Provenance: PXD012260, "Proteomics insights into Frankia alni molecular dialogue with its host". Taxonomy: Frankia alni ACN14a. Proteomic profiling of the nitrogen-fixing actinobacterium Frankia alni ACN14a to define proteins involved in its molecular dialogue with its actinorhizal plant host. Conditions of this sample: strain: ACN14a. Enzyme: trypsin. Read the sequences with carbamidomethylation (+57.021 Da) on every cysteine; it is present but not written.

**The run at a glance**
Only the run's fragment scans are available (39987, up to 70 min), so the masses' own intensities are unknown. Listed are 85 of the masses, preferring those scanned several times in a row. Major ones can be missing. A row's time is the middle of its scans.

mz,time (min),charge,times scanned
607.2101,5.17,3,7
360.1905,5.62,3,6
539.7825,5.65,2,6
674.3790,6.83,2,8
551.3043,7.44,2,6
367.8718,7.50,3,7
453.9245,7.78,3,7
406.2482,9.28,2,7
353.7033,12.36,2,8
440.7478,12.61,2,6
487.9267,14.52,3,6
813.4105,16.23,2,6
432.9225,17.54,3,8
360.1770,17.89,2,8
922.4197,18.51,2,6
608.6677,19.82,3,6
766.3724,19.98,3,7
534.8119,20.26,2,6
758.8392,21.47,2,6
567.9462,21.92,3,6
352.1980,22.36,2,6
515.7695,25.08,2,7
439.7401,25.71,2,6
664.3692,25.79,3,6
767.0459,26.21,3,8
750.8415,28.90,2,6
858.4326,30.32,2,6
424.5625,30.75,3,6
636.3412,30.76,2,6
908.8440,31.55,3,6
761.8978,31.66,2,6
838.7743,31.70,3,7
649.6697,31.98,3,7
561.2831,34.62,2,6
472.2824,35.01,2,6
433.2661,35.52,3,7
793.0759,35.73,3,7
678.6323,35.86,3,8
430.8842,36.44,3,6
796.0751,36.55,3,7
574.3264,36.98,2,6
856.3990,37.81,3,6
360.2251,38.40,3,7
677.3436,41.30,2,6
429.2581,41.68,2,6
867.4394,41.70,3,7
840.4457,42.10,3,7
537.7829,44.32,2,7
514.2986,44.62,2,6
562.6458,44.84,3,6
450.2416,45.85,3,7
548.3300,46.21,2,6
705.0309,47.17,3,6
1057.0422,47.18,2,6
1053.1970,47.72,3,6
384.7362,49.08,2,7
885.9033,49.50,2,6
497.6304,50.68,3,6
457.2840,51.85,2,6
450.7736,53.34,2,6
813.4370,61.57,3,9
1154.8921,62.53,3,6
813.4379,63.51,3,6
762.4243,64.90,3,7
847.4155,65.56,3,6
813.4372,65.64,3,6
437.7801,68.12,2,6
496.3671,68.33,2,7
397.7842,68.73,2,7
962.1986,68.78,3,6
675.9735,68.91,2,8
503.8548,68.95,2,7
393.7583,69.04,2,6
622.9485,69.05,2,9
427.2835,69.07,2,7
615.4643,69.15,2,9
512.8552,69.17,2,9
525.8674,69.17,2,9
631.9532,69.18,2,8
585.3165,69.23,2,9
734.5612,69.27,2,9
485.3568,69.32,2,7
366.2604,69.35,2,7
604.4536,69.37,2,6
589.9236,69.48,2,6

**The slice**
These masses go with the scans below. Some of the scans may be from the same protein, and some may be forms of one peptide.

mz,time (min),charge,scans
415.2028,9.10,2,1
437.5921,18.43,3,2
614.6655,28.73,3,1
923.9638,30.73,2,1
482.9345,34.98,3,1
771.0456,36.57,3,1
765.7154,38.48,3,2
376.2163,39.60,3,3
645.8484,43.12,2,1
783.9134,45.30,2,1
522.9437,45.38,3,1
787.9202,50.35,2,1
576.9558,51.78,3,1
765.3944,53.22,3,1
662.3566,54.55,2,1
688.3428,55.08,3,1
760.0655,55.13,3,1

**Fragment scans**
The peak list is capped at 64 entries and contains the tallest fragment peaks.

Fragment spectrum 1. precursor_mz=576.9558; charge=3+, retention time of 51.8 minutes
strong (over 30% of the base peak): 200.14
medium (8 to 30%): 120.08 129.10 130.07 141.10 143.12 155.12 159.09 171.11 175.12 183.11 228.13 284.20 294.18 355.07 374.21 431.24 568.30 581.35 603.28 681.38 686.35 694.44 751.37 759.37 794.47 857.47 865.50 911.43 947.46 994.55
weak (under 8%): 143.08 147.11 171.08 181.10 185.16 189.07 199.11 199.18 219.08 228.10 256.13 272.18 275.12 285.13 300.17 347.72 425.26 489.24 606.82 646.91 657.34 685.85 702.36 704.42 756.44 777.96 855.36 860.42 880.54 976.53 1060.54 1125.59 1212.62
Marked peaks: 147.11 (y1+ +K); 294.18 (y2+ +F); 431.24 (y3+ +H); 568.30 (y4+ +H); 681.38 (y5+ +I); 794.47 (y6+ +L); 865.50 (y7+ +A); 994.55 (y8+ +E); 1125.59 (y9+ +M); 1212.62 (y10+ +S); 606.82 (y10++); 657.34 (y11++ +T); 685.85 (y12++ +G); 751.37 (y13++ +M); 228.13 (b2+ +NI); 129.10 (y1-H2O+); 976.53 (y8-H2O+); 200.14 (a2+); 120.08 (imm. F); 686.35 (y12++ isotope)
Proposed sequence: NIMGTSMEALIHHFK, very strong, 99%
From: NADH-quinone oxidoreductase subunit D (nuoD, Q0RRW5)
Probably co-isolated: M[+15.9949]SEADWDSVIGVHLR, charge 3, m/z 577.61; its peaks: 175.12 (y1+); 425.26 (y3+); 581.35 (y5+); 694.44 (y6+); 880.54 (y8+)

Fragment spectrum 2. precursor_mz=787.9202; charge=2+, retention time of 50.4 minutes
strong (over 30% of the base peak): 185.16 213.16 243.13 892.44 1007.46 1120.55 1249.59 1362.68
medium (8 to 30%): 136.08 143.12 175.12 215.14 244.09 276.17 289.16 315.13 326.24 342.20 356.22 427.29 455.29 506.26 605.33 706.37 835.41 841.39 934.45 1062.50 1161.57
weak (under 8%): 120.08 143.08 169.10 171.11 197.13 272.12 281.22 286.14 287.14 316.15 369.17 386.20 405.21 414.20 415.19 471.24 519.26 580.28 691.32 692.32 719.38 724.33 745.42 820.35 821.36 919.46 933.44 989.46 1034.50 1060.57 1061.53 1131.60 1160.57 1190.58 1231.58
Marked peaks: 175.12 (y1+ +R); 276.17 (y2+ +T); 405.21 (y3+ +E); 506.26 (y4+ +T); 605.33 (y5+ +V); 706.37 (y6+ +T); 835.41 (y7+ +E); 892.44 (y8+ +G); 1007.46 (y9+ +D); 1120.55 (y10+ +I); 1249.59 (y11+ +E); 1362.68 (y12+ +L); 213.16 (b2+ +LV); 326.24 (b3+ +L); 455.29 (b4+ +E); 989.46 (y9-H2O+); 1231.58 (y11-H2O+); 185.16 (a2+); 427.29 (a4+); 215.14 (internal-LE-CO); 243.13 (internal-LE); 286.14 (internal-IDG); 342.20 (internal-VLE); 356.22 (internal-LEI); 471.24 (internal-LEID)
Proposed sequence: LVLEIDGETVTETR, very strong, 99%
From: NADH-quinone oxidoreductase subunit D (nuoD, Q0RRW5)

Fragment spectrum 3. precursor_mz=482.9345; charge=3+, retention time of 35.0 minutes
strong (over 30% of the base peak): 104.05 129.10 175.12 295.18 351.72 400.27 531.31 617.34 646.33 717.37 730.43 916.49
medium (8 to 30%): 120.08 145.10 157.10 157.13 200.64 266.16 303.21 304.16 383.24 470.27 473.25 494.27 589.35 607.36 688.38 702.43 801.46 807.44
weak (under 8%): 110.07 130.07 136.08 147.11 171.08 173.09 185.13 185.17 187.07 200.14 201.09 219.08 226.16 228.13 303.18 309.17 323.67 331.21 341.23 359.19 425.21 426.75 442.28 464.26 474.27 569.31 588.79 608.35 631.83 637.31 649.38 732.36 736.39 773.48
Marked peaks: 175.12 (y1+ +R); 303.21 (y2+ +K); 400.27 (y3+ +P); 200.64 (y3++); 531.31 (y4+ +M); 266.16 (y4++); 646.33 (y5+ +D); 323.67 (y5++); 717.37 (y6+ +A); 359.19 (y6++); 631.83 (y10++); 688.38 (y11++ +I); 185.13 (b2+ +AI); 341.23 (b3+ +R); 470.27 (b4+ +E); 617.34 (b5+ +F); 309.17 (b5++); 730.43 (b6+ +L); 801.46 (b7+ +A); 916.49 (b8+ +D); 383.24 (y3-NH3+); 157.13 (a2+); 442.28 (a4+); 702.43 (a6+); 187.07 (internal-AD); 226.16 (internal-PK); 104.05 (imm. M); 120.08 (imm. F)
Proposed sequence: AIREFLADMPKR, very strong, 99%
From: NADH-quinone oxidoreductase subunit D (nuoD, Q0RRW5)
Probably co-isolated: GVAEIYGVR, charge 2, m/z 482.27; its peaks: 157.10 (b2+); 228.13 (b3+); 331.21 (y3+); 494.27 (y4+); 736.39 (y6+); 807.44 (y7+)

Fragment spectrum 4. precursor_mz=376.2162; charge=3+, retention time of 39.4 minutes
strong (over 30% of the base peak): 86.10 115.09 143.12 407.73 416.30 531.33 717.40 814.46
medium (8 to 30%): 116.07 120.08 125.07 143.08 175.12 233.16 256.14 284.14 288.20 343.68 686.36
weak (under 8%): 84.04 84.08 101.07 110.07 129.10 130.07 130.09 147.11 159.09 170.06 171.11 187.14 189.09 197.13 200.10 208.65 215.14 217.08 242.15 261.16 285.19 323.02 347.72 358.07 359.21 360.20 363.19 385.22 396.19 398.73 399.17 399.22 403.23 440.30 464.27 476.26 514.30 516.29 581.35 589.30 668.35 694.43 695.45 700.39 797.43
Marked peaks: 147.11 (y1+ +K); 416.30 (y3+ +LR); 208.65 (y3++); 531.33 (y4+ +D); 717.40 (y5+ +W); 359.21 (y5++); 814.46 (y6+ +P); 407.73 (y6++); 464.27 (y7++ +L); 143.08 (b2+ +AA); 200.10 (b3+ +G); 129.10 (y1-H2O+); 130.09 (y1-NH3+); 514.30 (y4-NH3+); 797.43 (y6-NH3+); 398.73 (y6-H2O++); 399.22 (y6-NH3++); 125.07 (b2-H2O+); 115.09 (a2+); 143.12 (internal-GL-CO); 171.11 (internal-GL); 242.15 (internal-AGL); 256.14 (internal-PW-CO); 284.14 (internal-PW); 385.22 (internal-DLR); 399.17 (internal-PWD); 668.35 (internal-PWDLR); 84.08 (imm. K-NH3); 86.10 (imm. L/I); 159.09 (imm. W)
Proposed sequence: AAGLPWDLRK, very strong, 99%
From: NADH-quinone oxidoreductase subunit D (nuoD, Q0RRW5)

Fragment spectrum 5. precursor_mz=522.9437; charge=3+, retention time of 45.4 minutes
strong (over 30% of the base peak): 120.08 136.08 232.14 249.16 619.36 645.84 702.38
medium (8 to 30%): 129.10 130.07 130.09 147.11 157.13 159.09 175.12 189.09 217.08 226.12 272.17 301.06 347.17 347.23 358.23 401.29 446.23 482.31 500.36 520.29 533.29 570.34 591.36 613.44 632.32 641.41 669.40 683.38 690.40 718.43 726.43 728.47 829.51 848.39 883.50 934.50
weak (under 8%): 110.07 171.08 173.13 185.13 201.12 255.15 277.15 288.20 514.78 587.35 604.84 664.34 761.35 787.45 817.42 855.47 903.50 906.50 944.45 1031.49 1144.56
Marked peaks: 147.11 (y1+ +K); 347.23 (y3+ +SL); 533.29 (y5+ +GE); 664.34 (y6+ +M); 645.84 (y11++); 702.38 (y12++ +L); 277.15 (b2+ +YL); 903.50 (b7+); 129.10 (y1-H2O+); 130.09 (y1-NH3+); 249.16 (a2+); 136.08 (imm. Y)
Proposed sequence: YLVRLEEMGESLK, strong, 90%
From: NADH-quinone oxidoreductase subunit D (nuoD, Q0RRW5)
Probably co-isolated: RISYVVSEWVDGR, charge 3, m/z 522.61; its peaks: 175.12 (y1+); 232.14 (y2+); 347.17 (y3+); 446.23 (y4+); 520.29 (b4+); 619.36 (b5+); 632.32 (y5+); 718.43 (b6+); 848.39 (y7+); 934.50 (b8+)

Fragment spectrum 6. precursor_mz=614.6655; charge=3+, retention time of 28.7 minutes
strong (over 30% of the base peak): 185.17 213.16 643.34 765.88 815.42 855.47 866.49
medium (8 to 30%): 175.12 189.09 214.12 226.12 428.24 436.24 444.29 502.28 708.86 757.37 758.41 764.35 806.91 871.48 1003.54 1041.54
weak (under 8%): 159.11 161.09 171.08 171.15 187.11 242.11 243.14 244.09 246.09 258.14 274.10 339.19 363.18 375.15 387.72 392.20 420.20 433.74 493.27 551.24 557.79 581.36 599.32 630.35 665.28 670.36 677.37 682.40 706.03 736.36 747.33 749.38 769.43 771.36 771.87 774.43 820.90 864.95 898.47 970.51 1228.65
Marked peaks: 175.12 (y1+ +R); 444.29 (y4+ +GVL); 581.36 (y5+ +H); 682.40 (y6+ +T); 769.43 (y7+ +S); 866.49 (y8+ +P); 433.74 (y8++); 1003.54 (y9+ +H); 502.28 (y9++); 1228.65 (y11+ +PQ); 643.34 (y12++ +G); 708.86 (y13++ +M); 765.88 (y14++ +N); 815.42 (y15++ +V); 864.95 (y16++ +V); 213.16 (b2+ +IV); 493.27 (y9-H2O++); 557.79 (y10-NH3++); 757.37 (y14-NH3++); 806.91 (y15-NH3++); 185.17 (a2+); 161.09 (internal-ST-CO); 171.08 (internal-ST-H2O); 189.09 (internal-ST); 214.12 (internal-VN); 226.12 (internal-PQ); 246.09 (internal-NM); 363.18 (internal-PQH); 420.20 (internal-GPQH)
Proposed sequence: IVVNMGPQHPSTHGVLR, very strong, 99%
From: NADH-quinone oxidoreductase subunit D (nuoD, Q0RRW5)

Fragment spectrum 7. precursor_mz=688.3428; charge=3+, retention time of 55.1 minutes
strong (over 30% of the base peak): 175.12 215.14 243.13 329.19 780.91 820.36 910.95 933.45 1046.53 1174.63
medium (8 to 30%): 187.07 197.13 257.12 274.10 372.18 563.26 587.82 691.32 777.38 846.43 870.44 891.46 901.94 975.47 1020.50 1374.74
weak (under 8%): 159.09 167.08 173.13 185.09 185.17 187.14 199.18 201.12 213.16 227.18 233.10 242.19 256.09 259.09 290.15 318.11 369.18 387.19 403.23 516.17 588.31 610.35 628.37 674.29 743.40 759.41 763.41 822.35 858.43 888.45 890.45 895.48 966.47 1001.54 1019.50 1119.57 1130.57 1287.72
Marked peaks: 175.12 (y1+ +R); 290.15 (y2+ +D); 403.23 (y3+ +L); 563.26 (y4+ +C); 691.32 (y5+ +Q); 820.36 (y6+ +E); 933.45 (y7+ +I); 1046.53 (y8+ +I); 1174.63 (y9+ +K); 587.82 (y9++); 1287.72 (y10+ +L); 1374.74 (y11+ +S); 780.91 (y13++ +GE); 846.43 (y14++ +M); 910.95 (y15++ +E); 975.47 (y16++ +E); 243.13 (b2+ +LE); 372.18 (b3+ +E); 1130.57 (b10+); 674.29 (y5-NH3+); 901.94 (y15-H2O++); 966.47 (y16-H2O++); 215.14 (a2+); 173.13 (internal-SL-CO); 187.07 (internal-GE); 199.18 (internal-II-CO); 201.12 (internal-SL); 227.18 (internal-II); 242.19 (internal-LK); 256.09 (internal-GES-H2O); 259.09 (internal-EE); 274.10 (internal-GES); 318.11 (internal-EMG); 387.19 (internal-GESL)
Proposed sequence: LEEMGESLKIIEQCLDR, very strong, 99%
From: NADH-quinone oxidoreductase subunit D (nuoD, Q0RRW5)
Probably co-isolated: GAQVELWFDPGR, charge 2, m/z 687.84; its peaks: 257.12 (b3+); 329.19 (y3+); 890.45 (y7+); 1019.50 (y8+)

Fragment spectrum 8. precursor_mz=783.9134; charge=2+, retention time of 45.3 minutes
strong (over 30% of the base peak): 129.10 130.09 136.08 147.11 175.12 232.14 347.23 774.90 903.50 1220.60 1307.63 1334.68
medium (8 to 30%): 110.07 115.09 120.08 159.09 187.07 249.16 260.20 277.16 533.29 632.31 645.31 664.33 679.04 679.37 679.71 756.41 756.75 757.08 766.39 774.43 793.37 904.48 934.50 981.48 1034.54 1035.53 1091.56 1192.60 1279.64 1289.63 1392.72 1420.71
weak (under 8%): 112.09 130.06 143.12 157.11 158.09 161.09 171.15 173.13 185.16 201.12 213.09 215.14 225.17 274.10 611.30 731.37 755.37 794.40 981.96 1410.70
The same neutral mass as scan 5, at another charge and at about the same time. Shared peaks include that scan's b2+, b7+, y1+, y3+, y5+ and y6+.
Marked peaks: 147.11 (y1+ +K); 260.20 (y2+ +L); 347.23 (y3+ +S); 533.29 (y5+ +GE); 664.33 (y6+ +M); 793.37 (y7+ +E); 277.16 (b2+ +YL); 903.50 (b7+); 1034.54 (b8+ +M); 1091.56 (b9+ +G); 1220.60 (b10+ +E); 1307.63 (b11+ +S); 1420.71 (b12+ +L); 129.10 (y1-H2O+); 130.09 (y1-NH3+); 1289.63 (b11-H2O+); 645.31 (b11-H2O++); 249.16 (a2+); 1192.60 (a10+); 1279.64 (a11+); 1392.72 (a12+); 774.90 (p-H2O++); 173.13 (internal-SL-CO); 187.07 (internal-GE); 201.12 (internal-SL); 274.10 (internal-GES); 112.09 (imm. R-NH3); 136.08 (imm. Y)
Proposed sequence: YLVRLEEMGESLK, very strong, 99%
From: NADH-quinone oxidoreductase subunit D (nuoD, Q0RRW5)

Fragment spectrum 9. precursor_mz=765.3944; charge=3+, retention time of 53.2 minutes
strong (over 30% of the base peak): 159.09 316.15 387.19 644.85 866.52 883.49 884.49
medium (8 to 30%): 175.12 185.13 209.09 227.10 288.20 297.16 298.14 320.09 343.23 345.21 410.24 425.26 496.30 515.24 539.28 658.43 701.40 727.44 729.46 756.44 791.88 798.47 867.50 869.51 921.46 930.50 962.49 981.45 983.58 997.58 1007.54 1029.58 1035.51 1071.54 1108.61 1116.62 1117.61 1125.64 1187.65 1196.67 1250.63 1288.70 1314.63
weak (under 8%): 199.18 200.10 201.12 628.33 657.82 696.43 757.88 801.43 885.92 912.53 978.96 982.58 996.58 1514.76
Marked peaks: 175.12 (y1+ +R); 288.20 (y2+ +I); 425.26 (y3+ +H); 496.30 (y4+ +A); 1071.54 (y10+); 1314.63 (y13+ +GAD); 657.82 (y13++); 1514.76 (y15+ +SI); 757.88 (y15++); 962.49 (y19++); 185.13 (b2+ +IA); 1108.61 (b11+); 1007.54 (y10-CH4SO+); 1250.63 (y13-CH4SO+); 930.50 (y19-CH4SO++); 297.16 (internal-PAQ); 320.09 (internal-DGM[+15.9949]); 410.24 (internal-PAQL); 159.09 (imm. W)
Proposed sequence: IAWPAQLSIGADGM[+15.9949]GNSLAHIR, very strong, 99%
From: NADH-quinone oxidoreductase subunit D (nuoD, Q0RRW5)

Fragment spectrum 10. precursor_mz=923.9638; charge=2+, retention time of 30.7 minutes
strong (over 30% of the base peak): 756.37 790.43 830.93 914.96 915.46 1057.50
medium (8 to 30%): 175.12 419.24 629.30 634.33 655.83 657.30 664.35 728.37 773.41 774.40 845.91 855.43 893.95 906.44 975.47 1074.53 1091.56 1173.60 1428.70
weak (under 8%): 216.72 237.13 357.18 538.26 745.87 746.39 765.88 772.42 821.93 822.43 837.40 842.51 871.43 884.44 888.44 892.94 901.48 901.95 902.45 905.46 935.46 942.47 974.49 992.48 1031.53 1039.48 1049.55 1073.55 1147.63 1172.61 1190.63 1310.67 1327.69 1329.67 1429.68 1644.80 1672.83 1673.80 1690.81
Marked peaks: 175.12 (y1+ +R); 419.24 (y3+ +PF); 790.43 (y7+); 905.46 (y8+ +D); 992.48 (y9+ +S); 1091.56 (y10+ +V); 1190.63 (y11+ +V); 1327.69 (y12+ +H); 664.35 (y12++); 745.87 (y13++ +Y); 774.40 (y14++ +G); 830.93 (y15++ +L); 357.18 (b4+); 657.30 (b6+ +YH); 756.37 (b7+ +V); 855.43 (b8+ +V); 942.47 (b9+ +S); 1057.50 (b10+ +D); 1428.70 (b14+); 1672.83 (b16+ +PF); 772.42 (y7-H2O+); 773.41 (y7-NH3+); 888.44 (y8-NH3+); 974.49 (y9-H2O+); 975.47 (y9-NH3+); 1073.55 (y10-H2O+); 1074.53 (y10-NH3+); 1172.61 (y11-H2O+); 1173.60 (y11-NH3+); 1310.67 (y12-NH3+); 655.83 (y12-NH3++); 765.88 (y14-NH3++); 821.93 (y15-H2O++); 822.43 (y15-NH3++); 1039.48 (b10-H2O+); 629.30 (a6+); 728.37 (a7+); 914.96 (p-H2O++); 915.46 (p-NH3++); 237.13 (internal-HV)
Proposed sequence: GELGYHVVSDGGTRPFR, very strong, 99%
From: NADH-quinone oxidoreductase subunit D (nuoD, Q0RRW5)

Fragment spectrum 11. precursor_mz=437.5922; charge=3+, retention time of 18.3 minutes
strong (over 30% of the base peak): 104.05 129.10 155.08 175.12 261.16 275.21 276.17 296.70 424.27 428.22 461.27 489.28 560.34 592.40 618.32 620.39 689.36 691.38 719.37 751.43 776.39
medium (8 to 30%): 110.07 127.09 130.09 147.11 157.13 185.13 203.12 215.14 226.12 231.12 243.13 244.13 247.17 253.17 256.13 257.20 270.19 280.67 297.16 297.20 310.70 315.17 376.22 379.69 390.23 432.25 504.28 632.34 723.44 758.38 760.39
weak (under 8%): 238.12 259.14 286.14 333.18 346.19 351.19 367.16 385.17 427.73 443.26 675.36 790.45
Marked peaks: 147.11 (y1+ +K); 275.21 (y2+ +K); 390.23 (y3+ +D); 461.27 (y4+ +A); 560.34 (y5+ +V); 280.67 (y5++); 691.38 (y6+ +M); 346.19 (y6++); 790.45 (y7+ +V); 270.19 (b2+ +LR); 424.27 (b4+ +PG); 261.16 (b5++ +P); 620.39 (b6+ +V); 310.70 (b6++); 751.43 (b7+ +M); 376.22 (b7++); 129.10 (y1-H2O+); 130.09 (y1-NH3+); 257.20 (y2-H2O+); 443.26 (y4-H2O+); 253.17 (b2-NH3+); 127.09 (b2-NH3++); 175.12 (b3-H2O++); 592.40 (a6+); 723.44 (a7+); 155.08 (internal-PG); 203.12 (internal-VM-CO); 231.12 (internal-VM); 244.13 (internal-DK); 286.14 (internal-VAD); 315.17 (internal-ADK); 104.05 (imm. M)
Proposed sequence: LRPGPVMVADKK, very strong, 99%
From: NADH-quinone oxidoreductase subunit D (nuoD, Q0RRW5)
Probably co-isolated: LAGQIDTR, charge 2, m/z 437.24; its peaks: 185.13 (b2+); 276.17 (y2+); 504.28 (y4+); 632.34 (y5+); 689.36 (y6+); 760.39 (y7+)

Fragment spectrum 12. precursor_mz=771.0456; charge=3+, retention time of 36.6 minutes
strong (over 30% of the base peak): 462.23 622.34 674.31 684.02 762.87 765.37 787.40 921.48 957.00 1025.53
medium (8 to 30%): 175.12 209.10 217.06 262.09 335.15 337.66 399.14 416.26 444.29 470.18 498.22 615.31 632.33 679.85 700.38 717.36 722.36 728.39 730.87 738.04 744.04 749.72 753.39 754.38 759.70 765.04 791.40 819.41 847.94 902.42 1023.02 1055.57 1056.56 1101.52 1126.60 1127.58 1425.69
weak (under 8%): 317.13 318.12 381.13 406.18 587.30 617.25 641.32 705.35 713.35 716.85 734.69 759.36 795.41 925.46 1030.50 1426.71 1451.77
Marked peaks: 175.12 (y1+ +R); 462.23 (y4+ +GTE); 674.31 (y6+ +PD); 337.66 (y6++); 787.40 (y7+ +L); 902.42 (y8+ +D); 1030.50 (y9+ +Q); 1101.52 (y10+ +A); 1425.69 (y14+); 713.35 (y14++); 791.40 (y15++ +R); 847.94 (y16++ +I); 921.48 (y17++ +F); 957.00 (y18++ +A); 1025.53 (y19++ +H); 684.02 (y19+++); 262.09 (b2+ +M[+15.9949]N); 399.14 (b3+ +H); 470.18 (b4+ +A); 617.25 (b5+ +F); 641.32 (b12++); 705.35 (b13++ +Q); 762.87 (b14++ +D); 819.41 (b15++ +L); 925.46 (b17++ +PD); 335.15 (b3-CH4SO+); 381.13 (b3-H2O+); 406.18 (b4-CH4SO+); 632.33 (b12-H2O++); 749.72 (p-CH4SO+++); 765.04 (p-H2O+++); 765.37 (p-NH3+++); 209.10 (internal-HA)
Proposed sequence: M[+15.9949]NHAFIRPGGLAQDLPDGTER, very strong, 99%
From: NADH-quinone oxidoreductase subunit D (nuoD, Q0RRW5)

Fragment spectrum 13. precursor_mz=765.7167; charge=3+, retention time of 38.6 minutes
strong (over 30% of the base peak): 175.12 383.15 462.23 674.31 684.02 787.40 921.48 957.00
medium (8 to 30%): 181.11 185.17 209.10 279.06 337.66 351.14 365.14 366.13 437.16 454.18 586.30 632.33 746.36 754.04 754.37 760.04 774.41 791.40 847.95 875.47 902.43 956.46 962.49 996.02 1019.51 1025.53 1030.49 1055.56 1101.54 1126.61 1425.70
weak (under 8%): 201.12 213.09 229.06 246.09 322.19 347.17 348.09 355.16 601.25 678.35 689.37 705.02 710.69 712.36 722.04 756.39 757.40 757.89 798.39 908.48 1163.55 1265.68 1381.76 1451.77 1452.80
Relative to scan 12, this peptide measures about 15.99 Da lighter. Recurring here: scan 12's y9+, y14+, y15++, y16++, y17++, y18++, y19++ and y19+++. Shifted by that mass: that scan's b3+ to 383.15, b4+ to 454.18, b5+ to 601.25.
Marked peaks: 175.12 (y1+ +R); 462.23 (y4+ +GTE); 674.31 (y6+ +PD); 337.66 (y6++); 787.40 (y7+ +L); 902.43 (y8+ +D); 1030.49 (y9+ +Q); 1425.70 (y14+); 791.40 (y15++ +R); 847.95 (y16++ +I); 921.48 (y17++ +F); 957.00 (y18++ +A); 1025.53 (y19++ +H); 684.02 (y19+++); 246.09 (b2+ +MN); 383.15 (b3+ +H); 454.18 (b4+ +A); 601.25 (b5+ +F); 229.06 (b2-NH3+); 365.14 (b3-H2O+); 366.13 (b3-NH3+); 437.16 (b4-NH3+); 746.36 (b14-NH3++); 760.04 (p-NH3+++); 181.11 (internal-HA-CO); 209.10 (internal-HA); 213.09 (internal-PD)
Proposed sequence: MNHAFIRPGGLAQDLPDGTER, very strong, 99%
From: NADH-quinone oxidoreductase subunit D (nuoD, Q0RRW5)

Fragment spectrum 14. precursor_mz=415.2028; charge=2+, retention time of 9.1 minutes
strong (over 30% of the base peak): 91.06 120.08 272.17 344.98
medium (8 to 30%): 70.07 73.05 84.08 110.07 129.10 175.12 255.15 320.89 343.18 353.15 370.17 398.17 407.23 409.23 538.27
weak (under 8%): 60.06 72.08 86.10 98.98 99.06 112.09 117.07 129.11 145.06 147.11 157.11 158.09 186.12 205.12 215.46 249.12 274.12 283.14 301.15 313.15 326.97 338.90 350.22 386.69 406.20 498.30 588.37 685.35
Marked peaks: 175.12 (y1+ +R); 272.17 (y2+ +P); 409.23 (y3+ +H); 538.27 (y4+ +E); 685.35 (y5+ +F); 343.18 (y5++); 386.69 (y6++ +S); 145.06 (b2+ +GS); 157.11 (y1-H2O+); 158.09 (y1-NH3+); 255.15 (y2-NH3+); 274.12 (b3-H2O+); 117.07 (a2+); 406.20 (p-H2O++); 70.07 (imm. P); 110.07 (imm. H); 112.09 (imm. R-NH3); 120.08 (imm. F); 129.11 (imm. R)
Proposed sequence: GSFEHPR, very strong, 99%
From: Protein kinase domain-containing protein (FRAAL6482, Q0RBS9)

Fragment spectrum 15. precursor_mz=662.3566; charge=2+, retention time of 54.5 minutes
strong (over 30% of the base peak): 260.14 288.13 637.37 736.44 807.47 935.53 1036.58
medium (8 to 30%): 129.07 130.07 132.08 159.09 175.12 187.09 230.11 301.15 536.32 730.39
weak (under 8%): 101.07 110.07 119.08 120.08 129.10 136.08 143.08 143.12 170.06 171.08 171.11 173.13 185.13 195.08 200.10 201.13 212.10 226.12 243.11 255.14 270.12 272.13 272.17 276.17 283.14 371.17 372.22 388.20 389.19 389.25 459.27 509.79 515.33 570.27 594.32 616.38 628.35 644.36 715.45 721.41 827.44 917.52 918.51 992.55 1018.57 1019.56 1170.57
Marked peaks: 175.12 (y1+ +R); 276.17 (y2+ +T); 389.25 (y3+ +L); 536.32 (y4+ +F); 637.37 (y5+ +T); 736.44 (y6+ +V); 807.47 (y7+ +A); 935.53 (y8+ +Q); 1036.58 (y9+ +T); 288.13 (b2+ +TW); 389.19 (b3+ +T); 372.22 (y3-NH3+); 917.52 (y8-H2O+); 918.51 (y8-NH3+); 459.27 (y8-H2O++); 1018.57 (y9-H2O+); 1019.56 (y9-NH3+); 509.79 (y9-H2O++); 270.12 (b2-H2O+); 371.17 (b3-H2O+); 570.27 (b5-H2O+); 260.14 (a2+); 143.12 (internal-AV-CO); 171.11 (internal-AV); 200.10 (internal-QA); 212.10 (internal-TQ-H2O); 230.11 (internal-TQ); 283.14 (internal-TQA-H2O); 301.15 (internal-TQA); 101.07 (imm. Q); 120.08 (imm. F); 159.09 (imm. W)
Proposed sequence: TWTQAVTFLTR, very strong, 99%
From: NADH-quinone oxidoreductase subunit D (nuoD, Q0RRW5)

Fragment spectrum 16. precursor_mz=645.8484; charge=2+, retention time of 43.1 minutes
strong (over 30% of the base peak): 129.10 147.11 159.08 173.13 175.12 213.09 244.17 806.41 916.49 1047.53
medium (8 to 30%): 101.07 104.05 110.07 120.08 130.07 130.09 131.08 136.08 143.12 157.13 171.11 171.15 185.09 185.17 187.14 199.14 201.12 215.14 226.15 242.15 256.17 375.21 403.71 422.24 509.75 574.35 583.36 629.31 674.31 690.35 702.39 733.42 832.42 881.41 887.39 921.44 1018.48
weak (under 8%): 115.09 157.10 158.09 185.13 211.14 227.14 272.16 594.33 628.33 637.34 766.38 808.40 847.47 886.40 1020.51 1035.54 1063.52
Relative to scan 3, the neutral mass is about 156.10 Da lighter. The peaks in common include that scan's b2+ and b8+. Shifted by that mass: that scan's y2+ to 147.11 (y1+ here), y3+ to 244.17 (y2+ here), y4+ to 375.21 (y3+ here).
Marked peaks: 147.11 (y1+ +K); 244.17 (y2+ +P); 375.21 (y3+ +M); 185.13 (b2+ +AI); 916.49 (b8+); 1047.53 (b9+ +M); 129.10 (y1-H2O+); 130.09 (y1-NH3+); 226.15 (y2-H2O+); 227.14 (y2-NH3+); 157.13 (a2+); 637.34 (p-NH3++); 104.05 (imm. M); 120.08 (imm. F)
Proposed sequence: AIREFLADMPK, strong, 90%
From: NADH-quinone oxidoreductase subunit D (nuoD, Q0RRW5)
Probably co-isolated: SALPDPDTAFGAK, charge 2, m/z 645.32; its peaks: 159.08 (b2+); 272.16 (b3+); 422.24 (y4+); 594.33 (y6+); 806.41 (y8+); 921.44 (y9+); 1018.48 (y10+)

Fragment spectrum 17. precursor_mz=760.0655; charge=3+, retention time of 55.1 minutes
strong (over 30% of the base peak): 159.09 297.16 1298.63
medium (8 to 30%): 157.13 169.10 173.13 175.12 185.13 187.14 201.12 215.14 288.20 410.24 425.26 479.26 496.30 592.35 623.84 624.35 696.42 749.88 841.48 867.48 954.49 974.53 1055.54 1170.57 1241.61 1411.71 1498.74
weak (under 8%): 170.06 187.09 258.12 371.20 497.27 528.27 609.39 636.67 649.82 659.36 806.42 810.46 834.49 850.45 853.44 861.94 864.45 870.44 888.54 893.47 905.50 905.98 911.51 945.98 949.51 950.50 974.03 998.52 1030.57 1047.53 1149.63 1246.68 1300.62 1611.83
Against scan 9, this peptide measures about 15.99 Da lighter. The peaks in common include that scan's b2+, y1+, y2+, y3+ and y4+. Moved by the same mass, divided by the ion's charge: that scan's y10+ to 1055.54, y13+ to 1298.63, y13++ to 649.82, y15+ to 1498.74, y15++ to 749.88.
Marked peaks: 175.12 (y1+ +R); 288.20 (y2+ +I); 425.26 (y3+ +H); 496.30 (y4+ +A); 609.39 (y5+ +L); 696.42 (y6+ +S); 810.46 (y7+ +N); 998.52 (y9+ +MG); 1055.54 (y10+ +G); 528.27 (y10++); 1170.57 (y11+ +D); 1241.61 (y12+ +A); 1298.63 (y13+ +G); 649.82 (y13++); 1498.74 (y15+ +SI); 749.88 (y15++); 1611.83 (y16+ +L); 806.42 (y16++); 870.44 (y17++ +Q); 954.49 (y19++ +PA); 636.67 (y19+++); 1047.53 (y20++ +W); 185.13 (b2+ +IA); 867.48 (b8+); 1411.71 (b14+); 861.94 (y17-NH3++); 945.98 (y19-NH3++); 850.45 (b8-NH3+); 157.13 (a2+); 169.10 (internal-PA); 173.13 (internal-LS-CO); 201.12 (internal-LS); 258.12 (internal-AW); 297.16 (internal-PAQ); 410.24 (internal-PAQL); 497.27 (internal-PAQLS); 159.09 (imm. W)
Proposed sequence: IAWPAQLSIGADGMGNSLAHIR, very strong, 99%
From: NADH-quinone oxidoreductase subunit D (nuoD, Q0RRW5)

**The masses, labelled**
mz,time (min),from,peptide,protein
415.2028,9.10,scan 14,GSFEHPR,Protein kinase domain-containing protein (Q0RBS9)
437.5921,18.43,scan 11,LRPGPVMVADKK,nuoD
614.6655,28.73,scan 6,IVVNMGPQHPSTHGVLR,nuoD
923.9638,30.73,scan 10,GELGYHVVSDGGTRPFR,nuoD
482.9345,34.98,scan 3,AIREFLADMPKR,nuoD
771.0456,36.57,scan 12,M[+15.9949]NHAFIRPGGLAQDLPDGTER,nuoD
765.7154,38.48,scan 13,MNHAFIRPGGLAQDLPDGTER,nuoD
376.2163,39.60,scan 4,AAGLPWDLRK,nuoD
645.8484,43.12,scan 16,AIREFLADMPK,nuoD
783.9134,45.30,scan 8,YLVRLEEMGESLK,nuoD
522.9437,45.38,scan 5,YLVRLEEMGESLK,nuoD
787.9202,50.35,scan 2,LVLEIDGETVTETR,nuoD
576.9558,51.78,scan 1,NIMGTSMEALIHHFK,nuoD
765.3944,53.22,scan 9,IAWPAQLSIGADGM[+15.9949]GNSLAHIR,nuoD
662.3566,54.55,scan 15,TWTQAVTFLTR,nuoD
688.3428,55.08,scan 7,LEEMGESLKIIEQCLDR,nuoD
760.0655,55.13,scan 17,IAWPAQLSIGADGMGNSLAHIR,nuoD

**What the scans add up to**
- Scans 1, 2, 3, 4, 5, 6, 7, 8, 9, 10, 11, 12, 13, 15, 16 and 17: 13 peptides of NADH-quinone oxidoreductase subunit D (nuoD, Q0RRW5). These scans cover residues 69-99, 117-127, 213-245, 286-295, 321-390 and 412-428 of its 470 residues.